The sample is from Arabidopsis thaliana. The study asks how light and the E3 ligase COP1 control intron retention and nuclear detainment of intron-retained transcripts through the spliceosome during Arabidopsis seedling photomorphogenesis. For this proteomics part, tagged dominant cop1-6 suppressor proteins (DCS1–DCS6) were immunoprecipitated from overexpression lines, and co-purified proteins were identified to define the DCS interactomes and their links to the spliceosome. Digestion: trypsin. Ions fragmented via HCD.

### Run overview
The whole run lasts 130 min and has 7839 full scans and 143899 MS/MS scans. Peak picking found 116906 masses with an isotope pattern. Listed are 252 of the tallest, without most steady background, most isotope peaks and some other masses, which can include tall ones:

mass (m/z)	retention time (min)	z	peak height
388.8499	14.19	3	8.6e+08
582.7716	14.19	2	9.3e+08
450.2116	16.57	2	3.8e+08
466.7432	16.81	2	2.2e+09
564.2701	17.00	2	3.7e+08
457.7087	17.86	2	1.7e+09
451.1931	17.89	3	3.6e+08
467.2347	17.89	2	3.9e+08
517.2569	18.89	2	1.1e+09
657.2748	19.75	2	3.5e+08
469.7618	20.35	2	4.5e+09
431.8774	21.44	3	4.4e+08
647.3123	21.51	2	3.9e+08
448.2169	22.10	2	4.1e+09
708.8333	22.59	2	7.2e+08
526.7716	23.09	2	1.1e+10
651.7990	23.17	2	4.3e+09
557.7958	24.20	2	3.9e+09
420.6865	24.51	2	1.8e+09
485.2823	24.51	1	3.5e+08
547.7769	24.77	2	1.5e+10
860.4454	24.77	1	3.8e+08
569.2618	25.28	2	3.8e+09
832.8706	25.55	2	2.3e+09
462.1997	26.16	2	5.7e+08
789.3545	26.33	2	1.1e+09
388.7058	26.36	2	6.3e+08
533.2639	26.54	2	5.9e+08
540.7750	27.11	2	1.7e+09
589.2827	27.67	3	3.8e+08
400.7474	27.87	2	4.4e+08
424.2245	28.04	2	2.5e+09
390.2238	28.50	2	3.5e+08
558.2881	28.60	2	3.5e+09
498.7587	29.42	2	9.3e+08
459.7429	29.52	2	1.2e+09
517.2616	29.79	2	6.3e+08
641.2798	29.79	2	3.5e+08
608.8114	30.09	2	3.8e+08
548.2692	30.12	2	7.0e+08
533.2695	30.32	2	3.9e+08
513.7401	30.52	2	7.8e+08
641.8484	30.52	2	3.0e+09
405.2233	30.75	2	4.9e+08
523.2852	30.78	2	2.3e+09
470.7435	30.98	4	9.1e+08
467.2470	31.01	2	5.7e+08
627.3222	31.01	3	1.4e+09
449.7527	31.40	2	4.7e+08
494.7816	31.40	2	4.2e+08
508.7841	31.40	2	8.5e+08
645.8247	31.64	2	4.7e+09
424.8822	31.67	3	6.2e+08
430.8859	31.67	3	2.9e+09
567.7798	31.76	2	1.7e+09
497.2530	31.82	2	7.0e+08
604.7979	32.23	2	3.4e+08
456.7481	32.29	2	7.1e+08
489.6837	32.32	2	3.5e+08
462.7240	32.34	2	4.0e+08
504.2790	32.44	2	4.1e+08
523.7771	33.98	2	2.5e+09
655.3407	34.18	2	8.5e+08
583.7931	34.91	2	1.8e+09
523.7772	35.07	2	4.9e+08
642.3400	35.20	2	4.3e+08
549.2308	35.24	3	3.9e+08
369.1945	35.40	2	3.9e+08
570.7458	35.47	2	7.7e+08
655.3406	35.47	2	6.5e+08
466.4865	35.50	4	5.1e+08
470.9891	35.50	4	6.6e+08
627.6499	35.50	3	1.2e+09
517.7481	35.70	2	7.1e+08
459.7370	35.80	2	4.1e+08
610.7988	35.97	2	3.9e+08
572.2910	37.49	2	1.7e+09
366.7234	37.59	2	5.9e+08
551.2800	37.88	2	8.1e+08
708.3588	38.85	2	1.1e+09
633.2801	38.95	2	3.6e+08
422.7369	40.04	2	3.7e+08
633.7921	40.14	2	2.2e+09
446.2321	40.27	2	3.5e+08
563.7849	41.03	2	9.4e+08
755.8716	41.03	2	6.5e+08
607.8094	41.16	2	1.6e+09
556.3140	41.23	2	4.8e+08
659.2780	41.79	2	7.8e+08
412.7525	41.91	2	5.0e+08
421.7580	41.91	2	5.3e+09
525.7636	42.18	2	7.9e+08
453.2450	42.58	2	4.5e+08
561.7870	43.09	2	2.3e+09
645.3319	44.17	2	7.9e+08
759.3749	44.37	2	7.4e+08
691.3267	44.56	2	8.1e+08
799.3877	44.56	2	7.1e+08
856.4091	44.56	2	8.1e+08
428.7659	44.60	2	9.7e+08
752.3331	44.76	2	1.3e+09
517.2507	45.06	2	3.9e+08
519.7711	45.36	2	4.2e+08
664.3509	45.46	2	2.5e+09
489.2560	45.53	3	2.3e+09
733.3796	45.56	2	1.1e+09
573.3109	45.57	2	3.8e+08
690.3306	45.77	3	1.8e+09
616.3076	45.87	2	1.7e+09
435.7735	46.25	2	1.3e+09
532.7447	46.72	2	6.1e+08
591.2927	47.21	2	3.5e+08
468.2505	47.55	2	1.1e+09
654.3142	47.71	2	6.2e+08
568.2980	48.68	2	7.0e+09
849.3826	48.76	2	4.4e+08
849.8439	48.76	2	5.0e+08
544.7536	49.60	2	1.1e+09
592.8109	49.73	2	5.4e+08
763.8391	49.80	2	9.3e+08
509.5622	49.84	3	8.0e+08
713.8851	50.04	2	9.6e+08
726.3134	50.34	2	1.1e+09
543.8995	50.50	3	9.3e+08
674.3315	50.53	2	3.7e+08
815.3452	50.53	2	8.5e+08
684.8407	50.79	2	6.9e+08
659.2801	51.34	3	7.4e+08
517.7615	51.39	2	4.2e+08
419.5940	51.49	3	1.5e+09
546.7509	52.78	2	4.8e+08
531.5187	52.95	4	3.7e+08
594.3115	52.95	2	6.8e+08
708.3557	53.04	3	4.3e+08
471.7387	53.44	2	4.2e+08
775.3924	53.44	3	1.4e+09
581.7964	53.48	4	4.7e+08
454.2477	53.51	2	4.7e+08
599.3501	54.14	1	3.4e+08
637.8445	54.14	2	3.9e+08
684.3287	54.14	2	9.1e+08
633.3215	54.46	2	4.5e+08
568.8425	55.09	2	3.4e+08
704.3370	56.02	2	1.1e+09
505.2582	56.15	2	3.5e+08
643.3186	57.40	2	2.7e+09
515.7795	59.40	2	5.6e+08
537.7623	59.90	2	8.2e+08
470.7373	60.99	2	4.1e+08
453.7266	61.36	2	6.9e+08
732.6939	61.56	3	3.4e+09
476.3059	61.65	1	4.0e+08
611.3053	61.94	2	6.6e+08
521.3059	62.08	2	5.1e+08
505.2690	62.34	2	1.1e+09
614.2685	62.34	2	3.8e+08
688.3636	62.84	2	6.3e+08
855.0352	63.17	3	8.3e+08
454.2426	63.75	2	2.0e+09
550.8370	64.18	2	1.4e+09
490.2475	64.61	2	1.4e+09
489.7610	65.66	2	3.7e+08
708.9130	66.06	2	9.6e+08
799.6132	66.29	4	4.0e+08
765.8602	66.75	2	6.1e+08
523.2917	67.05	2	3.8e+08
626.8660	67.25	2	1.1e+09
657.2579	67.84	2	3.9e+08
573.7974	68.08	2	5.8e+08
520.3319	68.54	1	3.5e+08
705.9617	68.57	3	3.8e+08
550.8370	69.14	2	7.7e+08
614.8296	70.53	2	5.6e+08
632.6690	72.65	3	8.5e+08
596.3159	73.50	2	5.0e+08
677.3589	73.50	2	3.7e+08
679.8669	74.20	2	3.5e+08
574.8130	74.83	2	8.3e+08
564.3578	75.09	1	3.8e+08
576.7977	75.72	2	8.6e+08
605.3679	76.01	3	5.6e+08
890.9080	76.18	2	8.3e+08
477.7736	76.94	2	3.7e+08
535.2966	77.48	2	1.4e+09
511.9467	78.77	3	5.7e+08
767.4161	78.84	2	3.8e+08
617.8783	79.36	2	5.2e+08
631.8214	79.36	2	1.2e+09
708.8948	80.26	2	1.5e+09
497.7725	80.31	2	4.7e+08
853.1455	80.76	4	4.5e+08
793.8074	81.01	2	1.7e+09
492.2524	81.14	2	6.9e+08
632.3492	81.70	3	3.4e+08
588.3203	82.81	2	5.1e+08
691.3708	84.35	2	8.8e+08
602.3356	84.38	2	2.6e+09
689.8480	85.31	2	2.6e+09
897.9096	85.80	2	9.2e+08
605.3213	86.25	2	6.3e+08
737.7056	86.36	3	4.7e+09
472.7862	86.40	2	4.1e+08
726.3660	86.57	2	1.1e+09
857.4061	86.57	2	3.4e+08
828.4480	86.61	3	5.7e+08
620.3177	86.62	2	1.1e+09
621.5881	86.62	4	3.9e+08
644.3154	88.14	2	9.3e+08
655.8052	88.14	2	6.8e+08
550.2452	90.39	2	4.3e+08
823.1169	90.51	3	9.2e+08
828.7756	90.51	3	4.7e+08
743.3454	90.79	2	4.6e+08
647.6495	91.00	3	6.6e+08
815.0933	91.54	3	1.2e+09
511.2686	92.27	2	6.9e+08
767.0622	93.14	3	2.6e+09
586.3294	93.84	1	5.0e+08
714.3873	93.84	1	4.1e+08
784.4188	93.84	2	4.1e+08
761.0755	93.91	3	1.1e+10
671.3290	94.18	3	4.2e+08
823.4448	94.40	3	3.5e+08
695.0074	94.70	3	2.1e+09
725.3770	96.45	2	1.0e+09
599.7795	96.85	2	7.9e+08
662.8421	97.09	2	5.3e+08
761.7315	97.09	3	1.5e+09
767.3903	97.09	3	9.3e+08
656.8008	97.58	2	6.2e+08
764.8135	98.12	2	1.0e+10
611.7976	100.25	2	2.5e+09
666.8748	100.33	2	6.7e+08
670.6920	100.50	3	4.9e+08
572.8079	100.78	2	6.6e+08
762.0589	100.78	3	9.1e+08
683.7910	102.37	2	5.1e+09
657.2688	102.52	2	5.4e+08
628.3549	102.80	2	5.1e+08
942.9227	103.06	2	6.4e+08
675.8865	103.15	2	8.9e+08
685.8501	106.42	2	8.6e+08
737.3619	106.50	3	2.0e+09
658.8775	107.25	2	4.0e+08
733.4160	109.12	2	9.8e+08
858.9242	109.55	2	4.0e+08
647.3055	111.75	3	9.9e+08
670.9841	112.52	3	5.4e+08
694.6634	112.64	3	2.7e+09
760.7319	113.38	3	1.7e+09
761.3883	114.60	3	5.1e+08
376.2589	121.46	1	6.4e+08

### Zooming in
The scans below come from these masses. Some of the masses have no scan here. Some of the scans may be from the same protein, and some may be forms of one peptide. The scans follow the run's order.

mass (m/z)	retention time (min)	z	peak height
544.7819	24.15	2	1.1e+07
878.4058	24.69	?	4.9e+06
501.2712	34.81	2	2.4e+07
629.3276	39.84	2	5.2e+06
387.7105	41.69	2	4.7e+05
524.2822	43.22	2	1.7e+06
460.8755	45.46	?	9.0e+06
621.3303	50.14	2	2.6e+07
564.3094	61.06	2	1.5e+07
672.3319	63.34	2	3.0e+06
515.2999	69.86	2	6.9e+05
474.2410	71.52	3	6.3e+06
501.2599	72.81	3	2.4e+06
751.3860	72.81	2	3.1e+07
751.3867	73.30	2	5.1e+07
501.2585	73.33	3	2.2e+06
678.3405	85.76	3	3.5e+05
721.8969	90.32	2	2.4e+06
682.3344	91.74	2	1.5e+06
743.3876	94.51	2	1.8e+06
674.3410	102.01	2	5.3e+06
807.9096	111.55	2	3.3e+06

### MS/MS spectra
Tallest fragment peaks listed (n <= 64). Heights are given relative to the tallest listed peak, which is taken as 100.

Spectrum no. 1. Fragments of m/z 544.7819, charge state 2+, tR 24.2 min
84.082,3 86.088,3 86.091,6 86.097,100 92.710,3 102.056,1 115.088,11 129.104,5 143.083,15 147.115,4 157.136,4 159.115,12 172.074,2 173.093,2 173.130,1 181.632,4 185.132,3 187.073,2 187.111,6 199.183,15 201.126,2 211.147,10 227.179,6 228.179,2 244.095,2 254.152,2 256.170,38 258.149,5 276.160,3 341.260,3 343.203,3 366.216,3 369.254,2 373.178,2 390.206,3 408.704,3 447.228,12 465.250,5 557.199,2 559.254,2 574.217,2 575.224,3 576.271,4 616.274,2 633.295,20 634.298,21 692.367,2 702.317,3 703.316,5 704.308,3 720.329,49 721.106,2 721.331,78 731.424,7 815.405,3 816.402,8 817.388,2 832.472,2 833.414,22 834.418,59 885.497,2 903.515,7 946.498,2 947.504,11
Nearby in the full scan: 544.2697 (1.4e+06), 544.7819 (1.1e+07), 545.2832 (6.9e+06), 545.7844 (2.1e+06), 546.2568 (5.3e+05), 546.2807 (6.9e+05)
Peak assignments: 84.082: K-NH3 immonium, 86.097: L/I immonium, 102.056: E immonium, 115.088: a2, 129.104: y1-H2O, 143.083: b2, 147.115: y1, 157.136: int. AI-CO, 172.074: int. GN, 173.130: int. LS-CO, 185.132: int. AI, 187.073: int. GE, 199.183: int. IL-CO, 201.126: int. LS, 227.179: int. IL, 244.095: int. NE, 256.170: b3, 258.149: y2-H2O, 276.160: y2, 341.260: a4, 369.254: b4, 373.178: y3-NH3, 390.206: y3, 447.228: y4, 576.271: y5, 616.274: y6-NH3, 633.295: y6, 702.317: y7-H2O, 720.329: y7, 815.405: y8-H2O, 833.414: y8, 946.498: y9
Candidates, best first:
- AAILSGEGNEK, near certain

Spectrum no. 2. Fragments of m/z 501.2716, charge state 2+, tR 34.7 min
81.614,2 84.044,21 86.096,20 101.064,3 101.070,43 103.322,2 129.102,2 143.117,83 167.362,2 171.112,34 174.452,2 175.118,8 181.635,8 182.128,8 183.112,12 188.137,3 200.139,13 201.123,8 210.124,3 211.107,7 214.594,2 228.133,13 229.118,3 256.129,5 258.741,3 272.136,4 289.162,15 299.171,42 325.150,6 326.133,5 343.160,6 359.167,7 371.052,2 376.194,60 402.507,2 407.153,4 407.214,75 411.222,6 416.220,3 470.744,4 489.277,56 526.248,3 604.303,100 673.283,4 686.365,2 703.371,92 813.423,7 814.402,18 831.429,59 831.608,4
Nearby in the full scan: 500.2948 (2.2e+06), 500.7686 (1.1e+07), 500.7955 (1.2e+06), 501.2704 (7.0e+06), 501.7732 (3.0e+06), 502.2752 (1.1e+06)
Peak assignments: no ion series assigned
Candidates, best first: unassigned

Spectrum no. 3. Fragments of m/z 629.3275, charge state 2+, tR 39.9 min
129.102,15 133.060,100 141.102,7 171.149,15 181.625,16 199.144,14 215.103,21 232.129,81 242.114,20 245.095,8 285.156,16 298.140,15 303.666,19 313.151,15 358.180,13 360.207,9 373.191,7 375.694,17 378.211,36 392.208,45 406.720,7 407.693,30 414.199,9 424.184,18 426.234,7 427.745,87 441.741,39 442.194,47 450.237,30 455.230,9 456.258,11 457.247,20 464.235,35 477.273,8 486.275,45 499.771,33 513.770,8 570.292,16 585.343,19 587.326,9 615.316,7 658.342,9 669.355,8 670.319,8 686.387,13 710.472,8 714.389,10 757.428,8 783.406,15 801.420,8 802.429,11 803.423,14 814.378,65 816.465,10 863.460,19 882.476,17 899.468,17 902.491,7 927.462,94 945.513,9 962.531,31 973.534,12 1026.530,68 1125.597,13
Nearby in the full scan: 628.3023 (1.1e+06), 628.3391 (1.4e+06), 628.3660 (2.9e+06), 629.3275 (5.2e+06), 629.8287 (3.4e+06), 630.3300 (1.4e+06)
Peak assignments: 133.060: y1, 171.149: int. VV-CO, 199.144: int. VV, 215.103: y2-NH3, 232.129: y2, 242.114: b3, 245.095: int. PM(+15.99), 285.156: a4, 298.140: int. PAE, 313.151: b4, 358.180: int. PM(+15.99)I, 373.191: int. KPM(+15.99), 407.693: b8^2, 414.199: a5, 424.184: b5-H2O, 426.234: int. PAEK, 442.194: b5, 455.230: b9-H2O^2, 457.247: int. PM(+15.99)IV, 464.235: b9^2, 486.275: int. KPM(+15.99)I, 499.771: y9-H2O^2, 513.770: b10^2, 570.292: b6, 814.378: b8, 816.465: y7, 863.460: b9-CH4SO, 899.468: a9, 927.462: b9, 945.513: y8, 962.531: b10-CH4SO, 1026.530: b10, 1125.597: b11
Candidates, best first:
- SGPAEKPM(+15.99)IVVN, near certain

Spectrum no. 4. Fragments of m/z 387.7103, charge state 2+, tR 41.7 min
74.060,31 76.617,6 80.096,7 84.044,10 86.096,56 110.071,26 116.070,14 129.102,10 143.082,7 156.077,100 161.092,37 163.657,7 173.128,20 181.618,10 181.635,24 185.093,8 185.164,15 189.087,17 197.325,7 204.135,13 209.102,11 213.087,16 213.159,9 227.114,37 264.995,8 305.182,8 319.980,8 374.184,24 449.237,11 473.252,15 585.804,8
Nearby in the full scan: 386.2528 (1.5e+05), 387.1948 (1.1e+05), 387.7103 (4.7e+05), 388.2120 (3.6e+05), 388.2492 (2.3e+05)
Peak assignments: 74.060: a1, 86.096: L/I immonium, 110.071: H immonium, 156.077: y1, 161.092: a2, 185.164: int. IV-CO, 189.087: b2, 209.102: y2-H2O, 213.159: int. IV, 227.114: y2, 374.184: y3, 473.252: y4
Candidates, best first:
- TSIVFAH, near certain

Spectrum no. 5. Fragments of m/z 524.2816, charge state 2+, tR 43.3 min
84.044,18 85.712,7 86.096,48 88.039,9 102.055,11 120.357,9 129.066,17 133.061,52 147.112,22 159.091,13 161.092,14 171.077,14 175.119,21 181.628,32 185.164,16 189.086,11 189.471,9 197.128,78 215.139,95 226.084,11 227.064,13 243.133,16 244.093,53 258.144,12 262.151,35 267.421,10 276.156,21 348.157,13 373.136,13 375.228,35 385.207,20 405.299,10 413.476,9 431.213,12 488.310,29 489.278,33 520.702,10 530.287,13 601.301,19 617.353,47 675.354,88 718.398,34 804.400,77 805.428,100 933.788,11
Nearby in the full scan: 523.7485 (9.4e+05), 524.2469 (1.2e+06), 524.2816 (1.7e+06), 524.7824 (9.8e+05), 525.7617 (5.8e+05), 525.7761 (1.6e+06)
Peak assignments: 84.044: E-H2O immonium, 86.096: L/I immonium, 102.055: a1, 147.112: y1, 215.139: a2, 243.133: b2, 258.144: y2-H2O, 276.156: y2, 375.228: y3, 431.213: b4, 488.310: y4, 617.353: y5, 718.398: y6, 805.428: y7
Candidates, best first:
- EISTELVEK, near certain

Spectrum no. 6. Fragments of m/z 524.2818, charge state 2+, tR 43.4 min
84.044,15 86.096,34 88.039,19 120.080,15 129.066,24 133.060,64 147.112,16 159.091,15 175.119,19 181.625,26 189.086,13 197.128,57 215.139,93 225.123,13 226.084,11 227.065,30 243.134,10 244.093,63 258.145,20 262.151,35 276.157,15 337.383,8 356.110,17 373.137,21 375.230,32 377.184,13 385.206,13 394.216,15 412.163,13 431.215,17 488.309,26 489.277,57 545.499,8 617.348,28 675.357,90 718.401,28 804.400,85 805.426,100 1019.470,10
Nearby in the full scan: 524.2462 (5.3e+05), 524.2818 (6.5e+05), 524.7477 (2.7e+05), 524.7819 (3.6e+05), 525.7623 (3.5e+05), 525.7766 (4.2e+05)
The same precursor as scan 5 and at about the same time. The peaks in common include scan 5's b4, y1, y2, y3, y4, y5, y6 and y7.
Peak assignments: 84.044: E-H2O immonium, 86.096: L/I immonium, 147.112: y1, 215.139: a2, 225.123: b2-H2O, 243.134: b2, 258.145: y2-H2O, 276.157: y2, 375.230: y3, 394.216: y7-H2O^2, 431.215: b4, 488.309: y4, 617.348: y5, 718.401: y6, 805.426: y7
Candidates, best first:
- EISTELVEK, near certain

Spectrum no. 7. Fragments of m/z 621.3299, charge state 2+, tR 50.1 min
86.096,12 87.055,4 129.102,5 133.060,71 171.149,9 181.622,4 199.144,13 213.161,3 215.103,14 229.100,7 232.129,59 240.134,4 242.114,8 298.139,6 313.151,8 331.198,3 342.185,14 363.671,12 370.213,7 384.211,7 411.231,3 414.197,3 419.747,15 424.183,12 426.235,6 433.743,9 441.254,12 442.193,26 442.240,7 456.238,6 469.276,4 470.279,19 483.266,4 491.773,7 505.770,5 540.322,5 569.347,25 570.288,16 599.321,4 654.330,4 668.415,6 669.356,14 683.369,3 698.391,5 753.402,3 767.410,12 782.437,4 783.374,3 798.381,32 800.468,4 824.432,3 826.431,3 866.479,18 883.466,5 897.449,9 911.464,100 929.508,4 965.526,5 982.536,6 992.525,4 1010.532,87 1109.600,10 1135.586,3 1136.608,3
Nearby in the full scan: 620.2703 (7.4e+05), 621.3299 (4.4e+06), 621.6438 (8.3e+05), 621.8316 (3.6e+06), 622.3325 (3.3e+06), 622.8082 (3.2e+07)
Against scan 3, the neutral mass is about 16.00 Da lighter. Shared peaks include that scan's b3, b4, b5, b6, y1 and y2. Moved by the same mass, divided by the ion's charge: that scan's b8 to 798.381, b9 to 911.464, b9^2 to 456.238, b10 to 1010.532, b10^2 to 505.770.
Peak assignments: 86.096: L/I immonium, 87.055: N immonium, 133.060: y1, 171.149: int. VV-CO, 199.144: int. VV, 213.161: int. IV, 215.103: y2-NH3, 229.100: int. PM, 232.129: y2, 242.114: b3, 298.139: int. PAE, 313.151: b4, 331.198: y3, 342.185: int. PMI, 414.197: a5, 424.183: b5-H2O, 426.235: int. PAEK, 441.254: int. PMIV, 442.193: b5, 456.238: b9^2, 470.279: int. KPMI, 491.773: y9-H2O^2, 505.770: b10^2, 540.322: int. PMIVV, 570.288: b6, 654.330: int. PAEKPM, 798.381: b8, 800.468: y7, 883.466: a9, 911.464: b9, 929.508: y8, 982.536: y9-H2O, 992.525: b10-H2O, 1010.532: b10, 1109.600: b11, 1136.608: y11-H2O
Candidates, best first:
- SGPAEKPMIVVN, near certain

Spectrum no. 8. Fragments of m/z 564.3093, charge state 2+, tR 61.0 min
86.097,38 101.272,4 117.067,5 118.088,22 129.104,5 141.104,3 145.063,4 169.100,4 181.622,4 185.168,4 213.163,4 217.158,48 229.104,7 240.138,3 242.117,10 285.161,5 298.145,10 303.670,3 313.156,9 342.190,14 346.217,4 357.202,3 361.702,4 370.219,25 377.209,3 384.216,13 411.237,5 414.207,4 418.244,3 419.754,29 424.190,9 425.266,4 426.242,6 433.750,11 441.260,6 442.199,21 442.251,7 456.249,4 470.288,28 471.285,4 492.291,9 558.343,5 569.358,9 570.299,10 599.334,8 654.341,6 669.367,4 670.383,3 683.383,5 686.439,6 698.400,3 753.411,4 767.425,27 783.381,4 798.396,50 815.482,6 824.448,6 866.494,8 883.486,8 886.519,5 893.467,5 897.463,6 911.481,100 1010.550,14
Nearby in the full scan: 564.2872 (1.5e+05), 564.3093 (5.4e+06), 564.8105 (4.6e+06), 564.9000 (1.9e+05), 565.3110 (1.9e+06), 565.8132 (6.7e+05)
Against scan 7, this peptide measures about 114.04 Da lighter. Shared peaks include scan 7's b3, b4, b5, b6, b8, b9, b9^2 and b10. Shifted by that mass: that scan's y2 to 118.088 (y1 here), y3 to 217.158 (y2 here), y7 to 686.439 (y6 here), y8 to 815.482 (y7 here).
Peak assignments: 86.097: L/I immonium, 117.067: a2, 118.088: y1, 141.104: int. PA-CO, 145.063: b2, 169.100: int. PA, 185.168: int. IV-CO, 213.163: int. IV, 217.158: y2, 229.104: int. PM, 242.117: b3, 285.161: a4, 298.145: int. PAE, 313.156: b4, 342.190: int. PMI, 357.202: int. KPM, 414.207: a5, 424.190: b5-H2O, 426.242: int. PAEK, 441.260: int. PMIV, 442.199: b5, 456.249: b9^2, 470.288: int. KPMI, 492.291: y9^2, 558.343: y5, 570.299: b6, 654.341: int. PAEKPM, 686.439: y6, 798.396: b8, 815.482: y7, 883.486: a9, 886.519: y8, 893.467: b9-H2O, 911.481: b9, 1010.550: b10
Candidates, best first:
- SGPAEKPMIVV, near certain

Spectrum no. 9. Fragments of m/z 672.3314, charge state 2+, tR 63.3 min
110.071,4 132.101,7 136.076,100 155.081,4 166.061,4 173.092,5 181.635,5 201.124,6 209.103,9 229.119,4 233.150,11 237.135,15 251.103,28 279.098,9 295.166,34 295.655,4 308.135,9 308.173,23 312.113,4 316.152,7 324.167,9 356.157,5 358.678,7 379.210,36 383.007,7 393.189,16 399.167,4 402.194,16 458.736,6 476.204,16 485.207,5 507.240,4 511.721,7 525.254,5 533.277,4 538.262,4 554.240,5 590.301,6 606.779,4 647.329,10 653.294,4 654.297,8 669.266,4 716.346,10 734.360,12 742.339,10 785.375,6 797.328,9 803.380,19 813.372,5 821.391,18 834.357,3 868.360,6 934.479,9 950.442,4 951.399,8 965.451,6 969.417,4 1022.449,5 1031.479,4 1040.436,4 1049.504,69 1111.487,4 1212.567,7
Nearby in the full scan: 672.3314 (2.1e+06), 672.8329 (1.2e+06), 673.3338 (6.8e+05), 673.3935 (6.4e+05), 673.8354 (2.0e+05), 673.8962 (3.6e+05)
Peak assignments: 110.071: H immonium, 132.101: y1, 136.076: Y immonium, 155.081: int. PG, 201.124: int. SL, 209.103: int. HA, 229.119: int. LD, 237.135: b2, 251.103: int. DY-CO, 279.098: int. DY, 295.166: y2, 295.655: b7^2, 308.173: b3, 316.152: int. SLD, 324.167: b8^2, 356.157: int. PGGGS, 358.678: b9-H2O^2, 379.210: b4, 402.194: b10-H2O^2, 458.736: b11-H2O^2, 525.254: b12^2, 533.277: b6, 590.301: b7, 606.779: b13^2, 647.329: b8, 716.346: b9-H2O, 734.360: b9, 803.380: b10-H2O, 821.391: b10, 934.479: b11, 965.451: y10, 1031.479: b12-H2O, 1049.504: b12, 1212.567: b13
Candidates, best first:
- VHAAPGGGSSLDYL, near certain

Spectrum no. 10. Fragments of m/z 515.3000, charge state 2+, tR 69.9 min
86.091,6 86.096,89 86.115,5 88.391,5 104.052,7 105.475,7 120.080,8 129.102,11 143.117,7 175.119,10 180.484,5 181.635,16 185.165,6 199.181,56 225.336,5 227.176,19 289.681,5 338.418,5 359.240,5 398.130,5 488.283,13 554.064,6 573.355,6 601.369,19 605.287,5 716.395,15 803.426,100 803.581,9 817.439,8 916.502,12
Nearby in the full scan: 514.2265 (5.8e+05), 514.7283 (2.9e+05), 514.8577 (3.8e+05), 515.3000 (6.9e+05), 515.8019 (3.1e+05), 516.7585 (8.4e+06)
Peak assignments: 86.096: L/I immonium, 175.119: y1, 199.181: a2, 227.176: b2, 359.240: y3, 488.283: y4, 601.369: y5, 716.395: y6, 803.426: y7, 916.502: y8
Candidates, best first:
- LLSDIELAR, near certain

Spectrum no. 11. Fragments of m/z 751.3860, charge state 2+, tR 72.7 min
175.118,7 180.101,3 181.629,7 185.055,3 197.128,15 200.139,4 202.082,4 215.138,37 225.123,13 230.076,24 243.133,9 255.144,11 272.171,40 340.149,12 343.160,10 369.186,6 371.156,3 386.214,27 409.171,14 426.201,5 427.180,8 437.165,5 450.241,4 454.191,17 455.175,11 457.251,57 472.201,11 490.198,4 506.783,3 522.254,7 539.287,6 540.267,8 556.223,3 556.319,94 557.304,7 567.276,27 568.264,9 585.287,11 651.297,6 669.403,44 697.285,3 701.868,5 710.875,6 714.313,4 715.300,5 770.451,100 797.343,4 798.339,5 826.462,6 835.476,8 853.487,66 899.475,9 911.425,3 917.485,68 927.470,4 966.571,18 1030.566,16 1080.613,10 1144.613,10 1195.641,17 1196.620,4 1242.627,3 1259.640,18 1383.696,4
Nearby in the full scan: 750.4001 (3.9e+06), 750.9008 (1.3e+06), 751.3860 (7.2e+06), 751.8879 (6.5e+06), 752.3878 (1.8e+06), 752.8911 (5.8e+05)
Peak assignments: 175.118: y1, 202.082: int. DN-CO, 215.138: a2, 225.123: b2-H2O, 230.076: int. DN, 243.133: b2, 255.144: y2-NH3, 272.171: y2, 340.149: b3-H2O, 343.160: int. IDN, 369.186: y3-NH3, 386.214: y3, 450.241: y8-H2O^2, 454.191: b4-H2O, 455.175: b4-NH3, 457.251: y4, 472.201: b4, 490.198: int. DNLM(+15.99), 506.783: y9-H2O^2, 539.287: y5-NH3, 556.319: y5, 567.276: b5-H2O, 568.264: b5-NH3, 585.287: b5, 669.403: y6, 714.313: b6-H2O, 715.300: b6-NH3, 770.451: y7, 853.487: y8-CH4SO, 899.475: y8-H2O, 917.485: y8, 966.571: y9-CH4SO, 1030.566: y9, 1080.613: y10-CH4SO, 1144.613: y10, 1195.641: y11-CH4SO, 1259.640: y11
Candidates, best first:
- EIDNLM(+15.99)TIVANPR, near certain

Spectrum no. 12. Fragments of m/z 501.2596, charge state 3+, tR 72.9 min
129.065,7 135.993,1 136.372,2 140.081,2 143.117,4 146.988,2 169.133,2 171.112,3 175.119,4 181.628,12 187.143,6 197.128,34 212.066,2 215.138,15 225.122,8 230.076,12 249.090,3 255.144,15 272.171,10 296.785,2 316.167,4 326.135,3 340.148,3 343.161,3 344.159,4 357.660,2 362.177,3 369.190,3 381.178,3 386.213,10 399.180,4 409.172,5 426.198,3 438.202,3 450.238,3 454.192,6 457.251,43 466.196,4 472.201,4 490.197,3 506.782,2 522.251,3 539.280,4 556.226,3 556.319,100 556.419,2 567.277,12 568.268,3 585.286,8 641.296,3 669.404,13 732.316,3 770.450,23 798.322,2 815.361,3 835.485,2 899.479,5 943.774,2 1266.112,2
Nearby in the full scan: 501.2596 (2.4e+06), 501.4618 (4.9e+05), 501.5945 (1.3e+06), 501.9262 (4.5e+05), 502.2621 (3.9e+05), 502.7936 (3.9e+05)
Same neutral mass as scan 11, at another charge and at about the same time. The peaks in common include scan 11's b5, y1, y2, y3, y4, y5, y6 and y7.
Peak assignments: 143.117: int. VA-CO, 171.112: int. VA, 175.119: y1, 215.138: a2, 225.122: b2-H2O, 230.076: int. DN, 249.090: int. M(+15.99)T, 255.144: y2-NH3, 272.171: y2, 340.148: b3-H2O, 343.161: int. IDN, 369.190: y3-NH3, 386.213: y3, 450.238: y8-H2O^2, 454.192: b4-H2O, 457.251: y4, 472.201: b4, 490.197: int. DNLM(+15.99), 506.782: y9-H2O^2, 556.319: y5, 567.277: b5-H2O, 585.286: b5, 669.404: y6, 732.316: b6, 770.450: y7, 815.361: b7-H2O, 899.479: y8-H2O
Candidates, best first:
- EIDNLM(+15.99)TIVANPR, near certain

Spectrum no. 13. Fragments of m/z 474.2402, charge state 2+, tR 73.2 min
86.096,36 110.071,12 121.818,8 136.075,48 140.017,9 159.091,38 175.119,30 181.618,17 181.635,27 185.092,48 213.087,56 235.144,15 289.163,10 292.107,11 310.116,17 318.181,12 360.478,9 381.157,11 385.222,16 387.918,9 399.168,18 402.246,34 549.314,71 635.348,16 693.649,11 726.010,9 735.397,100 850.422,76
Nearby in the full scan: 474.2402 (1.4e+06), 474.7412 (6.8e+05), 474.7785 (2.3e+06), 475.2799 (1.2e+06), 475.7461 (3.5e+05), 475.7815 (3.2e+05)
Peak assignments: 86.096: L/I immonium, 159.091: W immonium, 175.119: y1, 185.092: a2, 213.087: b2, 289.163: y2, 381.157: b3-H2O, 385.222: y3-NH3, 399.168: b3, 402.246: y3, 549.314: y4, 735.397: y5, 850.422: y6
Candidates, best first:
- PDWFLNR, near certain

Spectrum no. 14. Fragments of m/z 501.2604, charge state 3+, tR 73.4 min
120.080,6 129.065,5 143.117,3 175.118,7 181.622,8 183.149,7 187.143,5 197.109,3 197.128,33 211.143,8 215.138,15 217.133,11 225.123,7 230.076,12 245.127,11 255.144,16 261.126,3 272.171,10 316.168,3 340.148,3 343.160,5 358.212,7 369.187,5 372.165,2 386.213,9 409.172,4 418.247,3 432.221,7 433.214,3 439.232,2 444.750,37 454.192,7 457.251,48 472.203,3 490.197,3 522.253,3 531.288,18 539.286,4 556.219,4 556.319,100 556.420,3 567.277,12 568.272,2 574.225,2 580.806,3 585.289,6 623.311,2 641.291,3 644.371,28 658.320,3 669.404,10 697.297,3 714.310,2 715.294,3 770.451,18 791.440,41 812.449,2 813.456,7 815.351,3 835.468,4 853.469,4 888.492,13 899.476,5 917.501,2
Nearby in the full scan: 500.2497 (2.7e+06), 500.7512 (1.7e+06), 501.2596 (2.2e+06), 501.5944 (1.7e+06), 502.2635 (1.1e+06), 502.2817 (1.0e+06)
The same neutral mass as scan 11, in a different charge state. The peaks in common include scan 11's b5, y1, y2, y3, y4, y5, y6 and y7.
Peak assignments: 175.118: y1, 215.138: a2, 225.123: b2-H2O, 230.076: int. DN, 255.144: y2-NH3, 261.126: int. LM(+15.99), 272.171: y2, 340.148: b3-H2O, 343.160: int. IDN, 369.187: y3-NH3, 386.213: y3, 454.192: b4-H2O, 457.251: y4, 472.203: b4, 490.197: int. DNLM(+15.99), 556.319: y5, 567.277: b5-H2O, 585.289: b5, 669.404: y6, 714.310: b6-H2O, 715.294: b6-NH3, 770.451: y7, 899.476: y8-H2O
Candidates, best first:
- EIDNLM(+15.99)TIVANPR, near certain

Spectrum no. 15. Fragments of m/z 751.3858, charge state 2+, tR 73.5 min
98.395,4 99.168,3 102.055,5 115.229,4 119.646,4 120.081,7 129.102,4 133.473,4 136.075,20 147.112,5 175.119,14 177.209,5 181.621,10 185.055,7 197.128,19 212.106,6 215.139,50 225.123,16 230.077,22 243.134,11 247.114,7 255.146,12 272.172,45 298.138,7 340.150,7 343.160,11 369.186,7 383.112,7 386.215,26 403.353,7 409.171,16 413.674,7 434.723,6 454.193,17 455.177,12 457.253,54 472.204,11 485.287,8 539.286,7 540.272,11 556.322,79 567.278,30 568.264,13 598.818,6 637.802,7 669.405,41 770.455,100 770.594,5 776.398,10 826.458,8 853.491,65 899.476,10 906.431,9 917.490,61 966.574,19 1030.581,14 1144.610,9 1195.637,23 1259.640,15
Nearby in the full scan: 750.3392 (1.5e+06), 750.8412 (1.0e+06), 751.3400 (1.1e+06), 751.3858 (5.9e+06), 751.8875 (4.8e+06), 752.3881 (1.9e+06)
The same neutral mass as scan 12, at another charge. Recurring here: scan 12's b4, y1, y2, y3, y4, y5, y6 and y7.
Peak assignments: 102.055: a1, 175.119: y1, 215.139: a2, 225.123: b2-H2O, 230.077: int. DN, 243.134: b2, 255.146: y2-NH3, 272.172: y2, 340.150: b3-H2O, 343.160: int. IDN, 369.186: y3-NH3, 386.215: y3, 454.193: b4-H2O, 455.177: b4-NH3, 457.253: y4, 472.204: b4, 556.322: y5, 567.278: b5-H2O, 568.264: b5-NH3, 669.405: y6, 770.455: y7, 853.491: y8-CH4SO, 899.476: y8-H2O, 917.490: y8, 966.574: y9-CH4SO, 1030.581: y9, 1144.610: y10, 1195.637: y11-CH4SO, 1259.640: y11
Candidates, best first:
- EIDNLM(+15.99)TIVANPR, near certain

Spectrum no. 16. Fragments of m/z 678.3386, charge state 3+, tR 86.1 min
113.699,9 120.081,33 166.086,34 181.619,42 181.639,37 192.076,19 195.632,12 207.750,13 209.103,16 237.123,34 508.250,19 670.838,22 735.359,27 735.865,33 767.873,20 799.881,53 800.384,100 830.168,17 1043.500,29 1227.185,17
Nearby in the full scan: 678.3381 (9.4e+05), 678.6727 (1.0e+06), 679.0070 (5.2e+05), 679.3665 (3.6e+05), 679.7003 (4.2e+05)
Peak assignments: 120.081: F immonium, 166.086: y1, 209.103: b2, 237.123: y2, 508.250: b5, 670.838: b12^2, 735.359: b13^2, 735.865: b13^2 isotope, 799.881: b14^2, 800.384: b14^2 isotope, 1043.500: b9
Candidates, best first:
- AHEAVKPYM(+15.99)PTVEEVVAF, very likely

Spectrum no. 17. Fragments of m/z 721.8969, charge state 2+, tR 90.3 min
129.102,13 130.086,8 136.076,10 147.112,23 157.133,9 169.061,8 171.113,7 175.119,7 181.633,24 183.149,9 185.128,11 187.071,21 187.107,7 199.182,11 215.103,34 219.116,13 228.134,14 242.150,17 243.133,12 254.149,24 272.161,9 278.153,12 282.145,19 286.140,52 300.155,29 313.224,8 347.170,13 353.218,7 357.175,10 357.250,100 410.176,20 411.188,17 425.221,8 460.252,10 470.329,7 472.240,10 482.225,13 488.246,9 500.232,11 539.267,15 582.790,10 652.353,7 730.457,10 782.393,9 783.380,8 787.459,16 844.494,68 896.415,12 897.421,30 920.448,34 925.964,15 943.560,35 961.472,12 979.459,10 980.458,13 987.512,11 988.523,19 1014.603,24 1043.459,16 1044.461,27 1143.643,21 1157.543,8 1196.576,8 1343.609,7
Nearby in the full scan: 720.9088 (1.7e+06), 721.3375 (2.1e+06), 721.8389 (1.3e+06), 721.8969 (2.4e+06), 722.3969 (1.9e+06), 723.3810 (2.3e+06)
Peak assignments: 129.102: y1-H2O, 130.086: y1-NH3, 136.076: Y immonium, 147.112: y1, 169.061: b2-H2O, 171.113: int. GI, 187.071: b2, 228.134: int. AVG, 243.133: int. IE, 272.161: a3, 282.145: b3-H2O, 300.155: b3, 357.175: int. EAVG, 357.250: y3, 411.188: b4-H2O, 470.329: y4, 472.240: a5, 482.225: b5-H2O, 500.232: b5, 730.457: y6, 787.459: y7, 844.494: y8, 943.560: y9, 1014.603: y10, 1143.643: y11
Candidates, best first:
- EGIEAVGGPYIPLK, near certain
Another precursor seems to contribute: VDALM(+15.99)DEINFMK (2+), giving 215.103: b2, 278.153: y2, 286.140: b3, 425.221: y3, 539.267: y4, 896.415: y7, 1043.459: y8

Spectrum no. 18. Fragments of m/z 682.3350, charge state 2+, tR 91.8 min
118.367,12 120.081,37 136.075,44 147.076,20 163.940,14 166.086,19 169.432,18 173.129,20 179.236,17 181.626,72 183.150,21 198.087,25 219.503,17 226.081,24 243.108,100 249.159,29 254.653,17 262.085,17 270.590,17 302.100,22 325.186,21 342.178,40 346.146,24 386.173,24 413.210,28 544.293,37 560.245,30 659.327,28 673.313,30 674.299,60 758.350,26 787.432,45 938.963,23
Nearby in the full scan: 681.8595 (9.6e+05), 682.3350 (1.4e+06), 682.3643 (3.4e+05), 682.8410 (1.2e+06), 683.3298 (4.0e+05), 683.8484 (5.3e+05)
Peak assignments: 120.081: F immonium, 166.086: y1, 226.081: b2-NH3, 243.108: b2, 325.186: int. NPI, 342.178: b3, 413.210: b4, 560.245: b5, 674.299: b6
Candidates, best first:
- NQVAM(+15.99)NPINTVF, near certain

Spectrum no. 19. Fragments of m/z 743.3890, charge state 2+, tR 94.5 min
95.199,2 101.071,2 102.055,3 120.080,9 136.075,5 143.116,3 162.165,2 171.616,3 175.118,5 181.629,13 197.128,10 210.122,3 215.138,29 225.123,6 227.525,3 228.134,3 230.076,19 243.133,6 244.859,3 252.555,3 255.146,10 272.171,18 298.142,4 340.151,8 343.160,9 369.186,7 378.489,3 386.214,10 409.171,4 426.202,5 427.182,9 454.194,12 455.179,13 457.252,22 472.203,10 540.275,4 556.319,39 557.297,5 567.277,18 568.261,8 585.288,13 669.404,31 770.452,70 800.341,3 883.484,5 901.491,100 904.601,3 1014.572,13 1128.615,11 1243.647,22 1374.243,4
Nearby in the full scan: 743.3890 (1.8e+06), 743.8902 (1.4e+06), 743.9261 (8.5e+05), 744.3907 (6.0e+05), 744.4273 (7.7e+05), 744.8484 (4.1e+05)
Relative to scan 12, this peptide measures about 15.99 Da lighter. The peaks in common include that scan's b5, y1, y2, y3, y4, y5, y6 and y7.
Peak assignments: 102.055: a1, 175.118: y1, 215.138: a2, 225.123: b2-H2O, 228.134: int. NL, 230.076: int. DN, 243.133: b2, 255.146: y2-NH3, 272.171: y2, 340.151: b3-H2O, 343.160: int. IDN, 369.186: y3-NH3, 386.214: y3, 454.194: b4-H2O, 455.179: b4-NH3, 457.252: y4, 472.203: b4, 556.319: y5, 567.277: b5-H2O, 568.261: b5-NH3, 585.288: b5, 669.404: y6, 770.452: y7, 800.341: b7-NH3, 883.484: y8-H2O, 901.491: y8, 1014.572: y9, 1128.615: y10, 1243.647: y11
Candidates, best first:
- EIDNLMTIVANPR, near certain

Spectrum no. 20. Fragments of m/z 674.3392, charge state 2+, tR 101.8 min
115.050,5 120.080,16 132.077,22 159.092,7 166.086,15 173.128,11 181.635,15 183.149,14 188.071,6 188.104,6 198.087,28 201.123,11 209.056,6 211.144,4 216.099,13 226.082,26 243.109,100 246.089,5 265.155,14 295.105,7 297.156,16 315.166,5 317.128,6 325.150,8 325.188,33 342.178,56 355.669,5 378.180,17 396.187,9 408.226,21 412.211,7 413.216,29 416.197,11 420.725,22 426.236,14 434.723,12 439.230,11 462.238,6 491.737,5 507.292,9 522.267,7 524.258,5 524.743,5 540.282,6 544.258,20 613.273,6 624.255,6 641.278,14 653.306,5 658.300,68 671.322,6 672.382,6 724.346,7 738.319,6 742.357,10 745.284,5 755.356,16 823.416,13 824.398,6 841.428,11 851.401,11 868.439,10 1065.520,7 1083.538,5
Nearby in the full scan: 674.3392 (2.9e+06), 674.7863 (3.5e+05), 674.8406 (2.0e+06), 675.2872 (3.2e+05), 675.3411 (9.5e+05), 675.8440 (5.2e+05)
Against scan 18, the neutral mass is about 15.99 Da lighter. Shared peaks include that scan's b2, b3, b4 and y1. Shifted by that mass: that scan's b5 to 544.258, b6 to 658.300.
Peak assignments: 120.080: F immonium, 166.086: y1, 173.128: int. TV-CO, 183.149: int. PI-CO, 188.104: int. NT-CO, 198.087: int. NT-H2O, 201.123: int. TV, 211.144: int. PI, 216.099: int. NT, 226.082: b2-NH3, 243.109: b2, 265.155: y2, 297.156: int. NTV-H2O, 315.166: int. NTV, 317.128: int. AMN, 325.150: b3-NH3, 325.188: int. NPI, 342.178: b3, 396.187: b4-NH3, 413.216: b4, 416.197: int. VAMN, 426.236: int. PINT, 439.230: int. NPIN, 462.238: y4-H2O, 544.258: b5, 641.278: b6-NH3, 658.300: b6, 672.382: y6-H2O, 738.319: b7-NH3, 755.356: b7, 851.401: b8-NH3, 868.439: b8, 1065.520: b10-H2O, 1083.538: b10
Candidates, best first:
- NQVAMNPINTVF, near certain

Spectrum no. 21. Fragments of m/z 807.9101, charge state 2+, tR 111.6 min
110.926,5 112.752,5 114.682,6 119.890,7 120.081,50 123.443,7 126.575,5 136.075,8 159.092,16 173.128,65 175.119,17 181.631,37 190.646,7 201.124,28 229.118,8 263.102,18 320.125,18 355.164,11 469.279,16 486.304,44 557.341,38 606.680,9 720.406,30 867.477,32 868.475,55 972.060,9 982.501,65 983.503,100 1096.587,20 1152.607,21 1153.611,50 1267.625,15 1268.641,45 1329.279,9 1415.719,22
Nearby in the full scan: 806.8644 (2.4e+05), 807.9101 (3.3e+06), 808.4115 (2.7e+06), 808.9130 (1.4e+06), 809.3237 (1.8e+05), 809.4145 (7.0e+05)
Peak assignments: 120.081: F immonium, 136.075: Y immonium, 173.128: a2, 175.119: y1, 201.124: b2, 229.118: int. ID, 263.102: int. FD, 320.125: int. FDG, 469.279: y4-NH3, 486.304: y4, 557.341: y5, 720.406: y6, 867.477: y7, 982.501: y8, 1152.607: y10, 1267.625: y11
Candidates, best first:
- SLFDGIDFYAPITR, near certain

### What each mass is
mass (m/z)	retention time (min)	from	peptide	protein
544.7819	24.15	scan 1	AAILSGEGNEK	HSP70-3 (or a close relative)
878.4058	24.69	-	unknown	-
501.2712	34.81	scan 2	unknown	-
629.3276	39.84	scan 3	SGPAEKPM(+15.99)IVVN	HSP70-3
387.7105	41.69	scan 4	TSIVFAH	ADT3 (or a close relative)
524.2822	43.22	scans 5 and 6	EISTELVEK	T10O22.24 (Q9LM23)
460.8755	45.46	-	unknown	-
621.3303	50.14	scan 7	SGPAEKPMIVVN	HSP70-3
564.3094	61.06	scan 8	SGPAEKPMIVV	HSP70-3
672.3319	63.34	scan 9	VHAAPGGGSSLDYL	SPR1 (or a close relative)
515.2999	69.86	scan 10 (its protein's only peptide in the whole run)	LLSDIELAR	EREL1 (or a close relative) (rests on one peptide)
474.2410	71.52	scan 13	PDWFLNR	RPS18A
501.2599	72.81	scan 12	EIDNLM(+15.99)TIVANPR	RPS18A
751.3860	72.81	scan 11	EIDNLM(+15.99)TIVANPR	RPS18A
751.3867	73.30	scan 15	EIDNLM(+15.99)TIVANPR	RPS18A
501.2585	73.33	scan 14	EIDNLM(+15.99)TIVANPR	RPS18A
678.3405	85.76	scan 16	AHEAVKPYM(+15.99)PTVEEVVAF	GSTU13
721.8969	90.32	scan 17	EGIEAVGGPYIPLK	PER42
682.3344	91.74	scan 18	NQVAM(+15.99)NPINTVF	HSP70-3
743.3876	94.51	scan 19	EIDNLMTIVANPR	RPS18A
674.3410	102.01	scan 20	NQVAMNPINTVF	HSP70-3
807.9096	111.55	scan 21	SLFDGIDFYAPITR	HSP70-3

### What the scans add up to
- Scans 1, 3, 7, 8, 18, 20 and 21: 5 peptides of Heat shock 70 kDa protein 3 (HSP70-3, O65719). These scans cover residues 60-71, 99-110, 292-305 and 383-393 of its 649 residues. 1 of the peptides could also come from a close relative.
- Scans 11, 12, 13, 14, 15 and 19: 2 peptides of Small ribosomal subunit protein uS13z/uS13y/uS13x (RPS18A, P34788). These scans cover residues 63-75 and 80-86 of its 152 residues.